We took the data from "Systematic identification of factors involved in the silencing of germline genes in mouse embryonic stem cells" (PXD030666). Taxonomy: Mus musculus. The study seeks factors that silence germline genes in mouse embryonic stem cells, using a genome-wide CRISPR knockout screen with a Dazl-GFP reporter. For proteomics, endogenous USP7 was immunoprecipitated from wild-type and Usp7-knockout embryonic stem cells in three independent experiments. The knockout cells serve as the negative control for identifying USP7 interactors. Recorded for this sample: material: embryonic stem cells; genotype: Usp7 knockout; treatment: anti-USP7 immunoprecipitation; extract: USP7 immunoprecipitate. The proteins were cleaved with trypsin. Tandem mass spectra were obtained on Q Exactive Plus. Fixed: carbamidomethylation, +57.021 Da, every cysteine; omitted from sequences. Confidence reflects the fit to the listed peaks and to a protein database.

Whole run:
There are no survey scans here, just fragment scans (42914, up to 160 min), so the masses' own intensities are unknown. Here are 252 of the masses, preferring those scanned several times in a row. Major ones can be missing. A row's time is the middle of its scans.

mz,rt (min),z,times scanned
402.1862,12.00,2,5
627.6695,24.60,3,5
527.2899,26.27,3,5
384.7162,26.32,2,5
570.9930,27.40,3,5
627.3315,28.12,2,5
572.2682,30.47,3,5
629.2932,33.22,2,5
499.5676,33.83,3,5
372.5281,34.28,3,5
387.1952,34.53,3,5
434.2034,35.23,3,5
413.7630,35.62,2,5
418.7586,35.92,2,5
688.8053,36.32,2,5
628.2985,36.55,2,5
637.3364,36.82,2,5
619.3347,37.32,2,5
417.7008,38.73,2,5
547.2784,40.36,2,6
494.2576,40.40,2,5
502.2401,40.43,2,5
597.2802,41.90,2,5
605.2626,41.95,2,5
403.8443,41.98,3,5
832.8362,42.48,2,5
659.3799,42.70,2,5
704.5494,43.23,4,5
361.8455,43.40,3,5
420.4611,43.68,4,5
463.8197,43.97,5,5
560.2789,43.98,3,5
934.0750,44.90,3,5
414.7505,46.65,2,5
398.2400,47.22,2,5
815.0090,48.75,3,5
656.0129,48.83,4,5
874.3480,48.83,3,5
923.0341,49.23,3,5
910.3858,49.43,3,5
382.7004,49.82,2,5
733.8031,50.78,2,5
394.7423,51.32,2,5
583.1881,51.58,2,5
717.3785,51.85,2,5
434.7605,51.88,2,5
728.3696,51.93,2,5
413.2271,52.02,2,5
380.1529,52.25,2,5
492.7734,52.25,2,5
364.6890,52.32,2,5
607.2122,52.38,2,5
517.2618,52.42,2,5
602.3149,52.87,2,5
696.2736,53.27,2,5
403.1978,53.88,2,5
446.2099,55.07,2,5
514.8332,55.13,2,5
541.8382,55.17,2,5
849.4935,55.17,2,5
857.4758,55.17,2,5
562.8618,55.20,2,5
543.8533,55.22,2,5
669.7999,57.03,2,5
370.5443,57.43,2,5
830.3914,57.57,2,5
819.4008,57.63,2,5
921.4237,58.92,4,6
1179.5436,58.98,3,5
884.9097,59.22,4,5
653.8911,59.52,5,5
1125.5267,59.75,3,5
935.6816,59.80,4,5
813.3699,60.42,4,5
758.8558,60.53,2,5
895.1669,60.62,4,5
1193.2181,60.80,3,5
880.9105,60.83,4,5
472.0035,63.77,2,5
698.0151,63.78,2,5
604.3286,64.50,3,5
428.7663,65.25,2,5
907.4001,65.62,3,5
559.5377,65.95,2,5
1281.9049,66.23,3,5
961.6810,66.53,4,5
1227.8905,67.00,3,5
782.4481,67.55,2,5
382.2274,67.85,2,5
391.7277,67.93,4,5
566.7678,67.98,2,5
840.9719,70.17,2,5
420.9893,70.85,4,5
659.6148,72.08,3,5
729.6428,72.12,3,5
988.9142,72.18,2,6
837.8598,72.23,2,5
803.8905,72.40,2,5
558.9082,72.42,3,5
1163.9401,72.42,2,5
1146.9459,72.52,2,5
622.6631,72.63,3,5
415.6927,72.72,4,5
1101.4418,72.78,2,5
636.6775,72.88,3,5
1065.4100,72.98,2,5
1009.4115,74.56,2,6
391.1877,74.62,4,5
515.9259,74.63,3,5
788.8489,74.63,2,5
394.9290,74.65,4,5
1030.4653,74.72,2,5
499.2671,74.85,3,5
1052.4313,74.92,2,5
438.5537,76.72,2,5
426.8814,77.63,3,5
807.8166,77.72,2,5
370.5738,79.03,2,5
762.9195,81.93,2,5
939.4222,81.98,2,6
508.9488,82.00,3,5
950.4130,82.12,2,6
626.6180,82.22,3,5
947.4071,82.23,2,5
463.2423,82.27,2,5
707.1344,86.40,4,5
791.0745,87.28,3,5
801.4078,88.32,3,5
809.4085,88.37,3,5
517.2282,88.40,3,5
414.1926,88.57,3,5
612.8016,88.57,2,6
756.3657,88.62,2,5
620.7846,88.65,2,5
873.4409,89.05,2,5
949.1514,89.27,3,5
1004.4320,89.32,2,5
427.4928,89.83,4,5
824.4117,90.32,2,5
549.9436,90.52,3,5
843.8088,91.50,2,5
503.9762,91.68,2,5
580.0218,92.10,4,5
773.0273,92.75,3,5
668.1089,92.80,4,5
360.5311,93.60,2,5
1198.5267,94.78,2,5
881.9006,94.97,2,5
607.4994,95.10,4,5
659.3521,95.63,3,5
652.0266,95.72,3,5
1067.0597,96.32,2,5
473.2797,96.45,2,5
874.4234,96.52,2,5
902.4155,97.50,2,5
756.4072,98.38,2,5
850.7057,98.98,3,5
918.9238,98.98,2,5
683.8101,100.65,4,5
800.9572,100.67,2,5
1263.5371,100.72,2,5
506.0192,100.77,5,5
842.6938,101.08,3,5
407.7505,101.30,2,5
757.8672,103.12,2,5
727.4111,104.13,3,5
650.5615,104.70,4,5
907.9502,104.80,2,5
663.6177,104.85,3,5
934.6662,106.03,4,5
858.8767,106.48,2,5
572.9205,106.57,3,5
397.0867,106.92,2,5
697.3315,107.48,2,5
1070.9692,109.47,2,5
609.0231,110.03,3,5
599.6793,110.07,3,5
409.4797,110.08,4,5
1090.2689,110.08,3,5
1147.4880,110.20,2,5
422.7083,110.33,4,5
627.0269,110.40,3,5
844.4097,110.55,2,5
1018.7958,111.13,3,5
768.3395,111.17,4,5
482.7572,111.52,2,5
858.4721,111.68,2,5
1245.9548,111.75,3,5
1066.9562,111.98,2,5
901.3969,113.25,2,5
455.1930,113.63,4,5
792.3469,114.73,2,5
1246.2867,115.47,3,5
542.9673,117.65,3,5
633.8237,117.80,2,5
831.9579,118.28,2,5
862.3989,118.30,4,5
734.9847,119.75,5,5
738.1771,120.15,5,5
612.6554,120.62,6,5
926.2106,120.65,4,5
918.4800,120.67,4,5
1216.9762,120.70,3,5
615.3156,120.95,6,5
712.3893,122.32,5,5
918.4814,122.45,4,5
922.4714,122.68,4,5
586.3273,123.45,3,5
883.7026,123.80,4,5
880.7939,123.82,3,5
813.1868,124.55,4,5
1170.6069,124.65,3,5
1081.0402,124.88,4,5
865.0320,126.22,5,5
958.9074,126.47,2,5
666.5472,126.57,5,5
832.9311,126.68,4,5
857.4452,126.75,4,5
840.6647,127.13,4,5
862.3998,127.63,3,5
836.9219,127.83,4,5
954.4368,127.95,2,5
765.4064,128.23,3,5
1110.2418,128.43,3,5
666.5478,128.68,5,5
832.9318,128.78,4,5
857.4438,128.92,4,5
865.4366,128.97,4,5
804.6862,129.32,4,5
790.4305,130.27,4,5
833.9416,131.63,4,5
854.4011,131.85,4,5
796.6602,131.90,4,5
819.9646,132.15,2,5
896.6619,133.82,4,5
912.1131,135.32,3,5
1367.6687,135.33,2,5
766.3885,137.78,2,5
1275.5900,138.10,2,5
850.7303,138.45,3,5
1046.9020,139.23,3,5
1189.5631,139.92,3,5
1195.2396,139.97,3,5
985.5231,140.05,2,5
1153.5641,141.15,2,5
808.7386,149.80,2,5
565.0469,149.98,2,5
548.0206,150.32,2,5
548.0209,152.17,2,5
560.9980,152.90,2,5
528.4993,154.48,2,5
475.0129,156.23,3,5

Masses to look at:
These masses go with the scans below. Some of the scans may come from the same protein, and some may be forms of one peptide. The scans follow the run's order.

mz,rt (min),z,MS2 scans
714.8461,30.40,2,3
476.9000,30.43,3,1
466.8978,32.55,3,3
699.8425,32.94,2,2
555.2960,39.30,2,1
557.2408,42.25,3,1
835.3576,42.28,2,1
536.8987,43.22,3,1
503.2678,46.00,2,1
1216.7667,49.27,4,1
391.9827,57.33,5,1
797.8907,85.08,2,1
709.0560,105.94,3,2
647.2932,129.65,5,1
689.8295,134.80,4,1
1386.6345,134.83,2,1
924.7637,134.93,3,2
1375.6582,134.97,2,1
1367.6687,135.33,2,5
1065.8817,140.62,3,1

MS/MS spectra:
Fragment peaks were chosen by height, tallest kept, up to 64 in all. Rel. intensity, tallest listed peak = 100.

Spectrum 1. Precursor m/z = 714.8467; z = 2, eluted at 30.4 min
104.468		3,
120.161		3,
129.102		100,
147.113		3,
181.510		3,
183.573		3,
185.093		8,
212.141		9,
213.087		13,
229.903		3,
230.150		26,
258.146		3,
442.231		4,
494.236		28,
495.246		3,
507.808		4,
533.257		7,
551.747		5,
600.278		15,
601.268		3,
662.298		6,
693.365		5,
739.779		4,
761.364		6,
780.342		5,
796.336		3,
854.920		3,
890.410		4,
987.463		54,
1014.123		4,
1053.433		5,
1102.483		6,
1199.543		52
Peak annotations: y1-H2O at 129.102, y1 at 147.113, PD-CO internal at 185.093, b2-H2O at 212.141, PD internal at 213.087, b2 at 230.150, y2-H2O at 258.146, b4 at 442.231, y8++ at 494.236, y4 at 533.257, y9++ at 551.747, y10++ at 600.278, y5 at 662.298, y6 at 761.364, y7 at 890.410, y8 at 987.463, y9 at 1102.483, y10 at 1199.543
Peptide: TKPDPEVEEQEK, secure, 99%
Source protein: Mediator of RNA polymerase II transcription subunit 8 (Med8, Q9D7W5)

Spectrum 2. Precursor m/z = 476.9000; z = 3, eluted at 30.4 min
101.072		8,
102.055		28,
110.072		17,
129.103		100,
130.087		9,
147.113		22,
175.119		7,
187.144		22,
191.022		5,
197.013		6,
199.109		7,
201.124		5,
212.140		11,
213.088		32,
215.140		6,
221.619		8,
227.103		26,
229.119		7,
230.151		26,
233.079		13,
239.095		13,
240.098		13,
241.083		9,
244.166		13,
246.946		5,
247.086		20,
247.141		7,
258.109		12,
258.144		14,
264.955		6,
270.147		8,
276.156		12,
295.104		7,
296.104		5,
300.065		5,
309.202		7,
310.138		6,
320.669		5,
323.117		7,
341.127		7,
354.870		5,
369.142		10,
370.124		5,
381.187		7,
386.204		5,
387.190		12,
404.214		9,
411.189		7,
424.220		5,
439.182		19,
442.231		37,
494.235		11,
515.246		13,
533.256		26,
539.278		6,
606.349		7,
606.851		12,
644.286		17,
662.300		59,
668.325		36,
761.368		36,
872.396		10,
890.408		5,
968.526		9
Same neutral mass as scan 1, in a different charge state and at about the same time. Shared peaks include that scan's b2, b4, y1, y4, y5, y6, y7 and y8++.
Peak annotations: Imm-Q at 101.072, Imm-E at 102.055, y1-H2O at 129.103, y1-NH3 at 130.087, y1 at 147.113, PE-CO internal at 199.109, EV-CO internal at 201.124, b2-H2O at 212.140, PD internal at 213.088, b4++ at 221.619, PE internal at 227.103, EV internal at 229.119, b2 at 230.151, EQ-H2O internal at 240.098, EQ internal at 258.109, y2-H2O at 258.144, b5++ at 270.147, y2 at 276.156, PDP internal at 310.138, y6++ at 381.187, y3-H2O at 386.204, y3-NH3 at 387.190, y3 at 404.214, b4-H2O at 424.220, PDPE internal at 439.182, b4 at 442.231, y8++ at 494.235, y4-H2O at 515.246, y4 at 533.256, b5 at 539.278, y5-H2O at 644.286, y5 at 662.300, b6 at 668.325, y6 at 761.368, y7-H2O at 872.396, y7 at 890.408
Peptide: TKPDPEVEEQEK, secure, 99%
Source protein: Mediator of RNA polymerase II transcription subunit 8 (Med8, Q9D7W5)

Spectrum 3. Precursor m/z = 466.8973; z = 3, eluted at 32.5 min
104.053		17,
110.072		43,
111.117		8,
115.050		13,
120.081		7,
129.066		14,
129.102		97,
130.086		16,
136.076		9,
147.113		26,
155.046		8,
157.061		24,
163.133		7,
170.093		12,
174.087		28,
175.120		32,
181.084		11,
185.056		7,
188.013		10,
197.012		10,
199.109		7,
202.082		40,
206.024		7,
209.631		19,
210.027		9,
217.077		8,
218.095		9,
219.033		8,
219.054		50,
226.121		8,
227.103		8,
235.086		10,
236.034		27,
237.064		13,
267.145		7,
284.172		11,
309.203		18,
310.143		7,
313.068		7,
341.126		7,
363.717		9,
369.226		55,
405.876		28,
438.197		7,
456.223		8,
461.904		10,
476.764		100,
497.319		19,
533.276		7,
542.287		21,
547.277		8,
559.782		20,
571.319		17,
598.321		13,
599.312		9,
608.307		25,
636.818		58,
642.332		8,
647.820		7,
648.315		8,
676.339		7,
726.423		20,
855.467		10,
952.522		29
Peak annotations: Imm-M at 104.053, a2 at 174.087, y1 at 175.120, b2-NH3 at 185.056, b2 at 202.082, y6++ at 363.717, y3 at 369.226, y8++ at 476.764, y4 at 497.319, y9-H2O++ at 533.276, y9++ at 542.287, y10++ at 599.312, y6 at 726.423, y7 at 855.467, y8 at 952.522
Peptide: NSNMPETQKPPR, secure, 99%
Source protein: Selenocysteine insertion sequence-binding protein 2 (Secisbp2, Q3U1C4)

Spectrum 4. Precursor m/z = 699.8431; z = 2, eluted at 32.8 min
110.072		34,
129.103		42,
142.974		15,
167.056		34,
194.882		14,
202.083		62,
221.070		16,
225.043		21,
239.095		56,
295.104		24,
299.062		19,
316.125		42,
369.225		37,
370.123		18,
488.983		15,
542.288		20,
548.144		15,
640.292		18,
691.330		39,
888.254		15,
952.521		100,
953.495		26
The same neutral mass as scan 3, in a different charge state and at about the same time. Shared peaks include that scan's b2, y3, y8 and y9++.
Peak annotations: b2 at 202.083, b3 at 316.125, y3 at 369.225, y9++ at 542.288, parent-NH3++ at 691.330, y8 at 952.521
Peptide: NSNMPETQKPPR, probable, 90%
Source protein: Selenocysteine insertion sequence-binding protein 2 (Secisbp2, Q3U1C4)

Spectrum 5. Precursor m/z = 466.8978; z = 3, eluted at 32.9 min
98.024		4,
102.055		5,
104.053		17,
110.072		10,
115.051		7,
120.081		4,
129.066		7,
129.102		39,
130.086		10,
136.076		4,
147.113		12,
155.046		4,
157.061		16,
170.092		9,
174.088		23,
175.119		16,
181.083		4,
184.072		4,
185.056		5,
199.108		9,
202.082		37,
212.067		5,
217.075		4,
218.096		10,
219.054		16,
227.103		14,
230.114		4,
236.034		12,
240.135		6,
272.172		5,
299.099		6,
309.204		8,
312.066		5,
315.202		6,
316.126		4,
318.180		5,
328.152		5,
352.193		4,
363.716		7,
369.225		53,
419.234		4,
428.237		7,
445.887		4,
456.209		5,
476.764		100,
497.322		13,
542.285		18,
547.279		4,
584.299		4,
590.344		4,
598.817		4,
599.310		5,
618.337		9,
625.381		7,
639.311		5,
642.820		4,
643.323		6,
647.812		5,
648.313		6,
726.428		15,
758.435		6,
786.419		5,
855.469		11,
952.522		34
The same neutral mass as scan 4, in a different charge state and at about the same time. The peaks in common include scan 4's b2, b3, y3, y8 and y9++.
Peak annotations: Imm-E at 102.055, Imm-M at 104.053, a2 at 174.088, y1 at 175.119, b2-H2O at 184.072, b2-NH3 at 185.056, PE-CO internal at 199.108, b2 at 202.082, PE internal at 227.103, TQ internal at 230.114, y2 at 272.172, b3-NH3 at 299.099, b3 at 316.126, PET internal at 328.152, y6++ at 363.716, y3 at 369.225, y7-H2O++ at 419.234, y7++ at 428.237, PETQ internal at 456.209, y8++ at 476.764, y4 at 497.322, y9++ at 542.285, y10++ at 599.310, y5 at 625.381, y11++ at 642.820, y11++ M+1 at 643.323, y6 at 726.428, y7 at 855.469, y8 at 952.522
Peptide: NSNMPETQKPPR, secure, 99%
Source protein: Selenocysteine insertion sequence-binding protein 2 (Secisbp2, Q3U1C4)

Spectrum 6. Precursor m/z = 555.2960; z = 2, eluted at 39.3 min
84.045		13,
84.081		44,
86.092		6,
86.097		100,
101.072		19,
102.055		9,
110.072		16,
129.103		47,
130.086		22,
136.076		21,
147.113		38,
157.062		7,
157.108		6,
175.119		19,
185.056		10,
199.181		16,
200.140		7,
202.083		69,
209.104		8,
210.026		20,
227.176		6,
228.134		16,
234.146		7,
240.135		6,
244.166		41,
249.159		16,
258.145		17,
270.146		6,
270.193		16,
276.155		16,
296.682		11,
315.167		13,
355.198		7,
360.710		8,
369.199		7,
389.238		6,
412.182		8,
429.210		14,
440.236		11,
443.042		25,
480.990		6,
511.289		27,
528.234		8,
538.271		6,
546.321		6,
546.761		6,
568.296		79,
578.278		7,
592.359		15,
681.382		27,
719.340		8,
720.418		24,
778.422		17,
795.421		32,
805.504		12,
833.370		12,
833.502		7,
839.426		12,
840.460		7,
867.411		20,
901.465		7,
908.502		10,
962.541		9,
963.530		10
Peak annotations: Imm-L/I at 86.097, Imm-H at 110.072, y1-H2O at 157.108, y1 at 175.119, b2-NH3 at 185.056, b2 at 202.083, b3 at 315.167, y3 at 369.199, b4-NH3 at 412.182, b4 at 429.210, y4 at 440.236, y6 at 568.296, y7 at 681.382, y8 at 795.421, y9 at 908.502
Peptide: SNLNIGAAGHR, secure, 99%
Source protein: Tudor domain-containing protein 3 (Tdrd3, Q91W18)
Probably co-isolated: RLPPQQIEK (2+), giving y1 at 147.113, b2 at 270.193, y2 at 276.155, y3 at 389.238, b5 at 592.359, b6 at 720.418, b7 at 833.502, b8 at 962.541

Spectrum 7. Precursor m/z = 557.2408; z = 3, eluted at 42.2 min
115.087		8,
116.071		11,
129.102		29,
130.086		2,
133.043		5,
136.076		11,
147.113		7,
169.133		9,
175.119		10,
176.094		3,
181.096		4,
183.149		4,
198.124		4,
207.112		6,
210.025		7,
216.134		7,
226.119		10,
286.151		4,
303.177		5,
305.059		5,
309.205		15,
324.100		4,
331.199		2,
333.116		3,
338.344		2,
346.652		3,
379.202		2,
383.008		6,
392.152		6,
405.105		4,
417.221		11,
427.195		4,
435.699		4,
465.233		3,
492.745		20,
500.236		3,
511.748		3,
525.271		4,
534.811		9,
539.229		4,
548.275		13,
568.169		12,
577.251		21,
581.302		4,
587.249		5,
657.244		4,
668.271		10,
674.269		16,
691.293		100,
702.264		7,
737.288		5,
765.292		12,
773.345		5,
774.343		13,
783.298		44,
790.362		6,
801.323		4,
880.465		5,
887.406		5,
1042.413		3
Peak annotations: Imm-C(cam) at 133.043, Imm-Y at 136.076, y1 at 175.119, b3-H2O++ at 181.096, b2-H2O at 198.124, b2 at 216.134, y2-NH3 at 286.151, y2 at 303.177, YC internal at 324.100, b6++ at 392.152, CED internal at 405.105, y3 at 417.221, y7-NH3++ at 435.699, b4 at 539.229, YCED internal at 568.169, y4 at 577.251, b5 at 668.271, y5-NH3 at 674.269, y5 at 691.293, b6-H2O at 765.292, b6 at 783.298, y6 at 790.362
Peptide: SKYCEDPVNCNQR, secure, 99%
Source protein: Isoform 2 of E3 ubiquitin-protein ligase makorin-1 (Mkrn1, Q9QXP6-2)

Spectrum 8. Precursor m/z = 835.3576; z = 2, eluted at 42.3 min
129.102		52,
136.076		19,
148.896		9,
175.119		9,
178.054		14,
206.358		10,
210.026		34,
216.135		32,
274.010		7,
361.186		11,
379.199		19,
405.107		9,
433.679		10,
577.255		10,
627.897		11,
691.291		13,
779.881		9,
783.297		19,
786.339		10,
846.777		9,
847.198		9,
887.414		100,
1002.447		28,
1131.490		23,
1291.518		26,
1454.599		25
Same neutral mass as scan 7, in a different charge state and at about the same time. Recurring here: that scan's b2, b6, y1, y4 and y5.
Peak annotations: Imm-Y at 136.076, y1 at 175.119, b2 at 216.135, b3-H2O at 361.186, b3 at 379.199, CED internal at 405.107, y4 at 577.255, y5 at 691.291, b6 at 783.297, y7 at 887.414, y8 at 1002.447, y9 at 1131.490, y10 at 1291.518, y11 at 1454.599
Peptide: SKYCEDPVNCNQR, secure, 99%
Source protein: Isoform 2 of E3 ubiquitin-protein ligase makorin-1 (Mkrn1, Q9QXP6-2)

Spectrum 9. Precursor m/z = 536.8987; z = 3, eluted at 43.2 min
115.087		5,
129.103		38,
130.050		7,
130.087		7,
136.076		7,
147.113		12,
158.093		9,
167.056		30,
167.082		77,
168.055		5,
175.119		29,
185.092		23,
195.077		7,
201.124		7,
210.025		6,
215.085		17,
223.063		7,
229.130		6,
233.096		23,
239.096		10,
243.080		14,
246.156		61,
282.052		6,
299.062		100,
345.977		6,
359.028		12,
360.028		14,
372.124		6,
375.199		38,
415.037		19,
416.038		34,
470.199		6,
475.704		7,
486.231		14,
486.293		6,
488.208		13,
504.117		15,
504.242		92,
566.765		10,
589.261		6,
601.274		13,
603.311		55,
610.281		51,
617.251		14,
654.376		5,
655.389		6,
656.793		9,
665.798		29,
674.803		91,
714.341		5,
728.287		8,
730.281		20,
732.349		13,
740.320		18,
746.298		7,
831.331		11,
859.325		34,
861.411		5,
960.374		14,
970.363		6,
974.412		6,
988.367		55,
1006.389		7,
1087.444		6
Peak annotations: y1-NH3 at 158.093, y1 at 175.119, y2-NH3 at 229.130, a2 at 233.096, b2-H2O at 243.080, y2 at 246.156, b3-H2O at 372.124, y3 at 375.199, y4-H2O at 486.231, ESRD internal at 488.208, y4 at 504.242, y9++ at 566.765, y10-H2O++ at 601.274, y5 at 603.311, y10++ at 610.281, y11-H2O++ at 665.798, y11++ at 674.803, y6-H2O at 714.341, b6-H2O at 730.281, y6 at 732.349, y12++ at 740.320, b7-H2O at 859.325, b8-H2O at 988.367, b9-H2O at 1087.444
Peptide: EMESRDEEVEEAR, secure, 99%
Source protein: Unconventional myosin-XVIIIa (Myo18a, Q9JMH9)

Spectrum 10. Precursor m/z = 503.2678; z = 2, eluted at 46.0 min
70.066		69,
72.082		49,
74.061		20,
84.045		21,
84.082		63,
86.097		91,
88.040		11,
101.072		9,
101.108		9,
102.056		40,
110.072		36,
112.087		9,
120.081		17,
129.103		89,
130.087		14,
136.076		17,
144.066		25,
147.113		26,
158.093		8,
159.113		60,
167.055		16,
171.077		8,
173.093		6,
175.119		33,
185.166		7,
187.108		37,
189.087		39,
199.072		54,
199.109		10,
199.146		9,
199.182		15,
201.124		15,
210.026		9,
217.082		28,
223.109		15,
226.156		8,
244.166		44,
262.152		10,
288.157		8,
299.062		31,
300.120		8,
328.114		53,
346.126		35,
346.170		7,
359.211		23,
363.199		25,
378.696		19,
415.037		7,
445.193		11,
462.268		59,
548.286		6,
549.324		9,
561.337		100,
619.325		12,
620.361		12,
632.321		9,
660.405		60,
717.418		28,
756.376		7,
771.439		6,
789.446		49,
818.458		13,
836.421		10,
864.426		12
Peak annotations: Imm-V at 72.082, Imm-T at 74.061, Imm-E-H2O at 84.045, a1 at 88.040, Imm-E at 102.056, Imm-R-NH3 at 112.087, y1-NH3 at 158.093, y1 at 175.119, a2 at 189.087, b2-H2O at 199.072, b2 at 217.082, y2 at 262.152, VTS internal at 288.157, b3-H2O at 328.114, b3 at 346.126, y3-NH3 at 346.170, y3 at 363.199, b4 at 445.193, y4 at 462.268, y5 at 561.337, y6 at 660.405, y7-H2O at 771.439, y7 at 789.446
Peptide: DTEVVVTSR, probable, 90%
Source protein: Twinkle mtDNA helicase (Twnk, Q8CIW5)

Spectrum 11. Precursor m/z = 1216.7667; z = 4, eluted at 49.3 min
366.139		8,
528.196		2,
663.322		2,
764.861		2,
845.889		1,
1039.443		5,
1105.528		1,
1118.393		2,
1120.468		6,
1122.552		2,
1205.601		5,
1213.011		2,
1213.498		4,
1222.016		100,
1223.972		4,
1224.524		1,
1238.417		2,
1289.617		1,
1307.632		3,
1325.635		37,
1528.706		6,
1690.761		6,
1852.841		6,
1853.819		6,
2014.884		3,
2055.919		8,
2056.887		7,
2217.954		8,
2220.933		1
Peak annotations: nothing assigned
Peptide: no peptide assigned

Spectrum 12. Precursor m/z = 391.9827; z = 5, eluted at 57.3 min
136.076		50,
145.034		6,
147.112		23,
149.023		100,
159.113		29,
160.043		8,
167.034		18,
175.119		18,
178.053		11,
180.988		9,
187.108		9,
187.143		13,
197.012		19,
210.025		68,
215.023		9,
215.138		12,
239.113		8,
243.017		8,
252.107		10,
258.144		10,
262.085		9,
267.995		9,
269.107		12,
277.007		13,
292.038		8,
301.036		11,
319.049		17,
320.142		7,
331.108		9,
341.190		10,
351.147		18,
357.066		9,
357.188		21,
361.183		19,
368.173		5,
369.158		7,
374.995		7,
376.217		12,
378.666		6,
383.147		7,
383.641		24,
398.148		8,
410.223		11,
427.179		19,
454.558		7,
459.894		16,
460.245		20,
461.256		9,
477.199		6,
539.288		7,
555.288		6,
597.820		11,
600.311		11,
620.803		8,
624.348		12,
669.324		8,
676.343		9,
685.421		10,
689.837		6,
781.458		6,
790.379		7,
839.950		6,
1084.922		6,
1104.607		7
Peak annotations: Imm-Y at 136.076, y1 at 147.112, y2-NH3 at 258.144, b2 at 262.085, b3-H2O at 331.108, y3 at 376.217, y11+++ at 459.894, y4 at 539.288, y10++ at 620.803, y5 at 676.343, y6 at 790.379
Peptide: TCSVMHEALHNHYTQK, secure, 99%

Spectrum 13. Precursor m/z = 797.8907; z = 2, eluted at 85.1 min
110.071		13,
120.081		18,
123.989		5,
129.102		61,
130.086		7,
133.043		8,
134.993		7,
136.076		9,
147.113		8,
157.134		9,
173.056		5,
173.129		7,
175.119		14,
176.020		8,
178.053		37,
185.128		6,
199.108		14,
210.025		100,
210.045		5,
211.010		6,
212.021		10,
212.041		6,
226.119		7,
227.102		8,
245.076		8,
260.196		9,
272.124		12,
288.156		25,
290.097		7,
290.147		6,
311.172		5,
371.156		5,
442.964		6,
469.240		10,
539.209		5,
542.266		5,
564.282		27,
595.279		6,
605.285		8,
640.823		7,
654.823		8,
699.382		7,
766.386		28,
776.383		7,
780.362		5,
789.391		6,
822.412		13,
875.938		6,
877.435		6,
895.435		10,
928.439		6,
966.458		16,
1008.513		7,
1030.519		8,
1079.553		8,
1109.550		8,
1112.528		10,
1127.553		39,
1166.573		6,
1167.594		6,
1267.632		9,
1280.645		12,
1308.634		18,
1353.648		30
Peak annotations: Imm-H at 110.071, a2 at 157.134, y1 at 175.119, b2 at 185.128, y2 at 290.147, y6 at 766.386, y7 at 895.435, y8 at 966.458, y9 at 1079.553, y10 at 1166.573
Peptide: ALDESLAEPHLEDR, probable, 90%
Source protein: Protein PML (Pml, Q60953)

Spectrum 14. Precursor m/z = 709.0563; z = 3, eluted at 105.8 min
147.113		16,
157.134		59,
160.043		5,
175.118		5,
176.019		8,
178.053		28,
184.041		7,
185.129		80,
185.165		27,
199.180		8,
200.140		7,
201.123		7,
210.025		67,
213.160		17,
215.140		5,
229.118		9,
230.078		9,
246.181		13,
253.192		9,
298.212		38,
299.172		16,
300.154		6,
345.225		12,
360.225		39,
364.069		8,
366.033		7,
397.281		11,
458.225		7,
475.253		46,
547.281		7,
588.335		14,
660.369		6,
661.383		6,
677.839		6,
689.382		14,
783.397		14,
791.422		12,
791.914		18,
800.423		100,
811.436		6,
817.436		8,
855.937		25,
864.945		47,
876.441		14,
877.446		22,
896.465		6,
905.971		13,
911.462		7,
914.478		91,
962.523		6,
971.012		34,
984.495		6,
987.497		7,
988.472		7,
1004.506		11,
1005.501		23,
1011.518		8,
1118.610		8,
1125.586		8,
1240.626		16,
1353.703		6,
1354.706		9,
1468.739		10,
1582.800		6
Peak annotations: y1 at 147.113, a2 at 157.134, b2 at 185.129, IV-CO internal at 185.165, VE-CO internal at 201.123, IV internal at 213.160, TL internal at 215.140, VE internal at 229.118, N(deam)N internal at 230.078, y2 at 246.181, b3 at 298.212, y3 at 360.225, b4 at 397.281, y4-NH3 at 458.225, y4 at 475.253, y5 at 588.335, y6 at 689.382, y14-H2O++ at 791.422, y14-NH3++ at 791.914, y14++ at 800.423, y7 at 817.436, y15-H2O++ at 855.937, y15++ at 864.945, y16-NH3++ at 905.971, y16++ at 914.478, y17++ at 971.012, y14-NH3 at 1582.800
Peptide: ALIVEPSRELAEQTLN(deam)NVK, probable, 95% / ALIVEPSRELAEQTLNN(deam)VK, outside chance, 5%
Too few site-determining ions to place the modification firmly.
Source protein: ATP-dependent RNA helicase DDX1 (Ddx1, Q91VR5)

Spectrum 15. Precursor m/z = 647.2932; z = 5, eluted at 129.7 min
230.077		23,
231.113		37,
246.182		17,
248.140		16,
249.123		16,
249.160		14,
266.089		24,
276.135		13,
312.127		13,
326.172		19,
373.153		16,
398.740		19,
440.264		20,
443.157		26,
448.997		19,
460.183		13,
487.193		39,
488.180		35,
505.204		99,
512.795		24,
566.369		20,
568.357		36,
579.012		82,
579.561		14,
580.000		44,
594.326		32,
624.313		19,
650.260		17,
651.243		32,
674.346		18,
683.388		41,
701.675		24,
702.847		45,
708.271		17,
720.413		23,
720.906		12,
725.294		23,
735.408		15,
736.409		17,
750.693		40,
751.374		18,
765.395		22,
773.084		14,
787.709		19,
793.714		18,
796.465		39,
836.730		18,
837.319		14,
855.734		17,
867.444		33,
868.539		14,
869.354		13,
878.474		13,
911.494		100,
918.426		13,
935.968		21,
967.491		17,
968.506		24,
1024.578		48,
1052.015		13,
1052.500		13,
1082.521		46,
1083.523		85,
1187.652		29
Peak annotations: DN internal at 230.077, FT-H2O internal at 231.113, y2 at 246.182, a2 at 248.140, FT internal at 249.123, b2 at 276.135, b3-H2O at 373.153, y7++ at 398.740, y4 at 440.264, b4-H2O at 487.193, b4-NH3 at 488.180, b4 at 505.204, y9++ at 512.795, y5 at 568.357, y10++ at 594.326, y16+++ at 624.313, b5-H2O at 650.260, b5-NH3 at 651.243, y11++ at 674.346, y6 at 683.388, y18+++ at 701.675, y12++ at 702.847, b6-NH3 at 708.271, b6 at 725.294, y19+++ at 750.693, y20+++ at 793.714, y7 at 796.465, y21+++ at 836.730, b7-NH3 at 837.319, y22+++ at 855.734, y15++ at 867.444, y8 at 911.494, y16++ at 935.968, y9 at 1024.578, y18++ at 1052.015, y10 at 1187.652
Peptide: QFDNYGEEFTMHDTIGCYLDIDKGHVK, secure, 99%
Source protein: ATP-dependent RNA helicase DDX1 (Ddx1, Q91VR5)

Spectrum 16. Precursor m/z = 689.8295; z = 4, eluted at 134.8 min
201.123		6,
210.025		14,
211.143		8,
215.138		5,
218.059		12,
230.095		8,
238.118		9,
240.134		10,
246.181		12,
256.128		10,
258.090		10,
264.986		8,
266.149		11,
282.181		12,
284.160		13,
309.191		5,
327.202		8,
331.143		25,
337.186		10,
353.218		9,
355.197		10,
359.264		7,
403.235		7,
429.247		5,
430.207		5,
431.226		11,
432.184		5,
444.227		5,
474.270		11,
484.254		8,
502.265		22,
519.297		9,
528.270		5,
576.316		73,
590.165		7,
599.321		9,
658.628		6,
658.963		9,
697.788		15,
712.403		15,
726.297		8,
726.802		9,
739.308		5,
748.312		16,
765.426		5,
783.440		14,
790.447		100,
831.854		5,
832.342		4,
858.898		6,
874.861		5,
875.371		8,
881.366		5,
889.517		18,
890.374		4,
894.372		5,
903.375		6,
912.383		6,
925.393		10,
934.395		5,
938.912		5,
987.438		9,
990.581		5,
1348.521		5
Peak annotations: TV internal at 201.123, PL internal at 211.143, TL internal at 215.138, CG internal at 218.059, PC-CO internal at 230.095, b3-H2O at 238.118, y2 at 246.181, b3 at 256.128, PC internal at 258.090, PSV-H2O internal at 266.149, PLA internal at 282.181, PSV internal at 284.160, a4 at 327.202, LGC internal at 331.143, b4-H2O at 337.186, b4 at 355.197, y3 at 359.264, FPLA internal at 429.247, PSVF internal at 431.226, LGCL internal at 444.227, a5 at 474.270, b5-H2O at 484.254, b5 at 502.265, y4 at 519.297, y5 at 576.316, b6 at 599.321, b7 at 712.403, b8-H2O at 765.426, b8 at 783.440, y7 at 790.447, y16++ at 858.898, y8 at 889.517, y17++ at 938.912, y18++ at 987.438
Peptide: APSVFPLAPCCGDTPSSTVTLGCLVK with a sodium ion in place of a proton (+21.982 Da); the site is not settled, probable, 90%

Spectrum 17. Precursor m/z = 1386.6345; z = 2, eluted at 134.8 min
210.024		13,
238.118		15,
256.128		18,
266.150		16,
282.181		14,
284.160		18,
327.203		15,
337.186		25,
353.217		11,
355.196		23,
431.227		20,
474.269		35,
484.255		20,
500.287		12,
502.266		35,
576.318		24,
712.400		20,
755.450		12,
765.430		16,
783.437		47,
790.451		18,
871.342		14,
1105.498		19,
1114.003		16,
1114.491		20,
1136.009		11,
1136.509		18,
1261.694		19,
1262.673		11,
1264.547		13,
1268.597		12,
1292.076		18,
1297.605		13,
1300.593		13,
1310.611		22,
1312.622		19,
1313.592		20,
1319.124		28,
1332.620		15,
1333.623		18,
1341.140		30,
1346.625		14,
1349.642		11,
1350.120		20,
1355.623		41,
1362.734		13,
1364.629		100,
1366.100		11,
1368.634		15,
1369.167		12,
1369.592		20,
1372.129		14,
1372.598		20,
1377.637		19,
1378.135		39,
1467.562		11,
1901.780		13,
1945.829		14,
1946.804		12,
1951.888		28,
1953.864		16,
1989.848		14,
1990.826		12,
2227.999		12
Peak annotations: b3-H2O at 238.118, b3 at 256.128, PSV-H2O internal at 266.150, PLA internal at 282.181, PSV internal at 284.160, a4 at 327.203, b4-H2O at 337.186, b4 at 355.196, PSVF internal at 431.227, a5 at 474.269, b5-H2O at 484.255, b5 at 502.266, y5 at 576.318, b7 at 712.400, a8 at 755.450, b8-H2O at 765.430, b8 at 783.437, y7 at 790.451, y21++ at 1136.009, y21++ M+1 at 1136.509, y12 at 1261.694, y13 at 1362.734, parent-H2O++ at 1377.637, parent-NH3++ at 1378.135, y18 at 1989.848
Peptide: APSVFPLAPCCGDTPSSTVTLGCLVK with a calcium ion in place of two protons (+37.947 Da); the site is not settled, uncertain, 40%

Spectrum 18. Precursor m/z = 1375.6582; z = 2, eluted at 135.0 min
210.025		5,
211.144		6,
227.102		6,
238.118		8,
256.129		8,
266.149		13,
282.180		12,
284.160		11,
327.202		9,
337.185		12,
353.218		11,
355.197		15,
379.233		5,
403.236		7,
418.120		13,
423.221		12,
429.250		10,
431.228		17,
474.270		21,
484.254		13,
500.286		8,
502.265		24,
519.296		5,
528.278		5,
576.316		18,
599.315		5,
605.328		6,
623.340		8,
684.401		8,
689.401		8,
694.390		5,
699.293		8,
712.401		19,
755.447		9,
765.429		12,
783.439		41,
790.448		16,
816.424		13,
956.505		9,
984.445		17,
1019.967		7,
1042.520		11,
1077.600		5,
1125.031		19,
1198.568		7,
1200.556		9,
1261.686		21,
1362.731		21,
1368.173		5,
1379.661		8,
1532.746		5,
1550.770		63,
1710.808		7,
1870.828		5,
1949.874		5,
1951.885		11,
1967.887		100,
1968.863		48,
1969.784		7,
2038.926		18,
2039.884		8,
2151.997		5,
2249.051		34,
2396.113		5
Peak annotations: nothing assigned
Peptide: no peptide assigned

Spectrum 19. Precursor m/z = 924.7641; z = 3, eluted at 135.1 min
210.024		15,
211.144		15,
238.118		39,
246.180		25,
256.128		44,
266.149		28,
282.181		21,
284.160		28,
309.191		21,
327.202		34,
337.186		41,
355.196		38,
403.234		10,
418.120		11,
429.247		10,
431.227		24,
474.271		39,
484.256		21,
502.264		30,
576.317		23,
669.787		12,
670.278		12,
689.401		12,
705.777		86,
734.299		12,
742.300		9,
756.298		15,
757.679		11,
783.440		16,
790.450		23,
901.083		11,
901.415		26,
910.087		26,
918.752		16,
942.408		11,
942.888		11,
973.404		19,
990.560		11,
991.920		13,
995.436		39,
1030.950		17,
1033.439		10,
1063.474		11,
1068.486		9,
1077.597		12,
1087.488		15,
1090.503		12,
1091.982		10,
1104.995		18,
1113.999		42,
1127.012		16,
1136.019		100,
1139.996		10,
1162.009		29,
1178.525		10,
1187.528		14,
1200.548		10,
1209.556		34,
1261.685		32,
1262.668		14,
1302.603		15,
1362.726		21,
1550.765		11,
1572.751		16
Compared with scan 16, this peptide measures about 15.98 Da heavier. Shared peaks include that scan's b3, b4, b5, b8, y2, y5 and y7. Shifted by that mass, divided by the ion's charge: that scan's y18++ to 995.436.
Peak annotations: PL internal at 211.144, b3-H2O at 238.118, y2 at 246.180, b3 at 256.128, PSV-H2O internal at 266.149, PLA internal at 282.181, PSV internal at 284.160, a4 at 327.202, b4-H2O at 337.186, b4 at 355.196, PCC internal at 418.120, FPLA internal at 429.247, PSVF internal at 431.227, a5 at 474.271, b5-H2O at 484.256, b5 at 502.264, y5 at 576.317, y6 at 689.401, b8 at 783.440, y7 at 790.450, y25+++ at 901.083, y25+++ M+1 at 901.415, parent-H2O+++ at 918.752, y9 at 990.560, y18++ at 995.436, y19++ at 1030.950, y10 at 1077.597, y20++ at 1087.488, y21-H2O++ at 1127.012, y21++ at 1136.019, b11 at 1200.548, y22++ at 1209.556, y12 at 1261.685, y24++ at 1302.603, y13 at 1362.726, y15 at 1572.751
Peptide: APSVFPLAPCCGDTPSSTVTLGCLVK with a potassium ion in place of a proton (+37.956 Da) (unlocalised), probable, 90%

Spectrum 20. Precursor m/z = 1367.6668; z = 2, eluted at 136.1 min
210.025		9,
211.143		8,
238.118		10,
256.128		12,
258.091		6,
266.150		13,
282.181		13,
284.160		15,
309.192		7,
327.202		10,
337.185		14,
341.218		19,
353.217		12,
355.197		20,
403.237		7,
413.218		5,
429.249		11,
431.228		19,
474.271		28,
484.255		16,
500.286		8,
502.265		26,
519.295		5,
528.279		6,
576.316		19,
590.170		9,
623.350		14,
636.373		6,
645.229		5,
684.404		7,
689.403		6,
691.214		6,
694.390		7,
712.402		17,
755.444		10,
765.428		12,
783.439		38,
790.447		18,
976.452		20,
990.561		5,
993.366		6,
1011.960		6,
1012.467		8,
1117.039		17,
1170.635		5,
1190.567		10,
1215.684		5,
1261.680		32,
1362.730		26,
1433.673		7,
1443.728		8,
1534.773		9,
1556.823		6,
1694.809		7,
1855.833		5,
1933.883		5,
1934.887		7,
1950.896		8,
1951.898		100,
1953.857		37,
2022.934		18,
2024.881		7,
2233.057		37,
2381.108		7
Compared with scan 16, this peptide measures about 21.97 Da lighter. Shared peaks include that scan's b3, b4, b5, b7, b8, y4, y5 and y7. Shifted by that mass, divided by the ion's charge: scan 16's y18++ to 976.452.
Peak annotations: PL internal at 211.143, b3-H2O at 238.118, b3 at 256.128, PC internal at 258.091, PSV-H2O internal at 266.150, PLA internal at 282.181, PSV internal at 284.160, a4 at 327.202, b4-H2O at 337.185, b4 at 355.197, FPLA internal at 429.249, PSVF internal at 431.228, a5 at 474.271, b5-H2O at 484.255, b5 at 502.265, y4 at 519.295, PSVFP internal at 528.279, y5 at 576.316, PCCGD internal at 590.170, a7 at 684.404, y6 at 689.403, PCCGDT internal at 691.214, b7-H2O at 694.390, b7 at 712.402, a8 at 755.444, b8-H2O at 765.428, b8 at 783.439, y7 at 790.447, y18++ at 976.452, y9 at 990.561, y19++ at 1011.960, y19++ M+1 at 1012.467, y21++ at 1117.039, y22++ at 1190.567, y12 at 1261.680, y13 at 1362.730, y15 at 1534.773, y16 at 1694.809, y18-H2O at 1933.883, y18-H2O M+1 at 1934.887, y18 at 1951.898, y19 at 2022.934, y21 at 2233.057
Peptide: APSVFPLAPCCGDTPSSTVTLGCLVK, secure, 99%

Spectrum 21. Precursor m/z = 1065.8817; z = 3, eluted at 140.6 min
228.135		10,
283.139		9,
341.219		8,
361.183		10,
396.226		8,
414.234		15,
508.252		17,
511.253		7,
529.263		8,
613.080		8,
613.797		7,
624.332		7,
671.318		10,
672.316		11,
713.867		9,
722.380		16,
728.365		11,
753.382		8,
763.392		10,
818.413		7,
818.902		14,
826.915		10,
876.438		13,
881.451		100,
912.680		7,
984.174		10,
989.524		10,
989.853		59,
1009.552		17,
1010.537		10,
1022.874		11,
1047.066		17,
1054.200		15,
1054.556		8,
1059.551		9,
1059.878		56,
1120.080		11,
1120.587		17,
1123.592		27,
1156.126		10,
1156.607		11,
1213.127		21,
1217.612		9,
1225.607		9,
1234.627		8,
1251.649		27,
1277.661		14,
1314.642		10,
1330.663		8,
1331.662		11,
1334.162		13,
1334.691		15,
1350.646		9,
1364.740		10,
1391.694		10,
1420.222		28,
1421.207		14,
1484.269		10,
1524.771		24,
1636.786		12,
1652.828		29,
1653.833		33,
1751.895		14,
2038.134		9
Peak annotations: LN internal at 228.135, LNL internal at 341.219, y3 at 361.183, b4-H2O at 396.226, b4 at 414.234, y4 at 508.252, b5-H2O at 511.253, b5 at 529.263, b6-H2O at 624.332, y5 at 671.318, b13-H2O++ at 713.867, b7-H2O at 753.382, b14-H2O++ at 763.392, y13-NH3++ at 818.413, y13++ at 826.915, y14++ at 876.438, y7 at 881.451, y8 at 1009.552, parent-H2O+++ at 1059.878, y18++ at 1120.080, y18++ M+1 at 1120.587, y9 at 1123.592, y20++ at 1213.127, b11 at 1217.612, y10-NH3 at 1234.627, y10 at 1251.649, y21++ at 1277.661, b12-NH3 at 1314.642, b12 at 1331.662, y11 at 1364.740, y23++ at 1391.694, y24++ at 1420.222, y25++ at 1484.269, y12 at 1524.771, y13 at 1652.828, b15-H2O at 1653.833, y14 at 1751.895
Peptide: EVKGDLEN(deam)AFLNLVQCIQNKPLYFADR, uncertain, 50% / EVKGDLENAFLN(deam)LVQCIQNKPLYFADR, outside chance, 30%
Too few site-determining ions to place the modification firmly.
Source protein: Annexin A2 (Anxa2, P07356), if the peptide is right

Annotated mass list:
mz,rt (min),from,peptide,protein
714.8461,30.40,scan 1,TKPDPEVEEQEK,Med8
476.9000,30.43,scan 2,TKPDPEVEEQEK,Med8
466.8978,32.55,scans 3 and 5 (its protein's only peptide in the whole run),NSNMPETQKPPR,Secisbp2 (rests on one peptide)
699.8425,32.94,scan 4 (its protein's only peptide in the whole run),NSNMPETQKPPR,Secisbp2 (rests on one peptide)
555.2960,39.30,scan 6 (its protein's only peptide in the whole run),SNLNIGAAGHR,Tdrd3 (rests on one peptide)
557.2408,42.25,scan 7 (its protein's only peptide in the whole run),SKYCEDPVNCNQR,Mkrn1 (rests on one peptide)
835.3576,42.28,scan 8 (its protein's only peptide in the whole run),SKYCEDPVNCNQR,Mkrn1 (rests on one peptide)
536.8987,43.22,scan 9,EMESRDEEVEEAR,Myo18a
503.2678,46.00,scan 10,DTEVVVTSR,Twnk
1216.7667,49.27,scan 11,not assigned,-
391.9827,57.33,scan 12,TCSVMHEALHNHYTQK,-
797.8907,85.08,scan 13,ALDESLAEPHLEDR,Pml
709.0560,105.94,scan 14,ALIVEPSRELAEQTLN(deam)NVK (site uncertain),Ddx1
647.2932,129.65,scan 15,QFDNYGEEFTMHDTIGCYLDIDKGHVK,Ddx1
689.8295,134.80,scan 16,APSVFPLAPCCGDTPSSTVTLGCLVK with a sodium ion in place of a proton (+21.982 Da); the site is not settled,-
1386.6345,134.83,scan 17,"APSVFPLAPCCGDTPSSTVTLGCLVK and a calcium ion in place of two protons (+37.947 Da), position not fixed by the fragments (only a guess)",-
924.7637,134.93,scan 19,APSVFPLAPCCGDTPSSTVTLGCLVK with a potassium ion in place of a proton (+37.956 Da) (unlocalised),-
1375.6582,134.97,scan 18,not assigned,-
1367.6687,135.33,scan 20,APSVFPLAPCCGDTPSSTVTLGCLVK,-
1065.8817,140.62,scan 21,EVKGDLEN(deam)AFLNLVQCIQNKPLYFADR (only a guess),"Anxa2, if the peptide is right"

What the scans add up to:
- Scans 14 and 15: 2 peptides of ATP-dependent RNA helicase DDX1 (Ddx1, Q91VR5). These scans cover residues 178-204 and 289-307 of its 740 residues.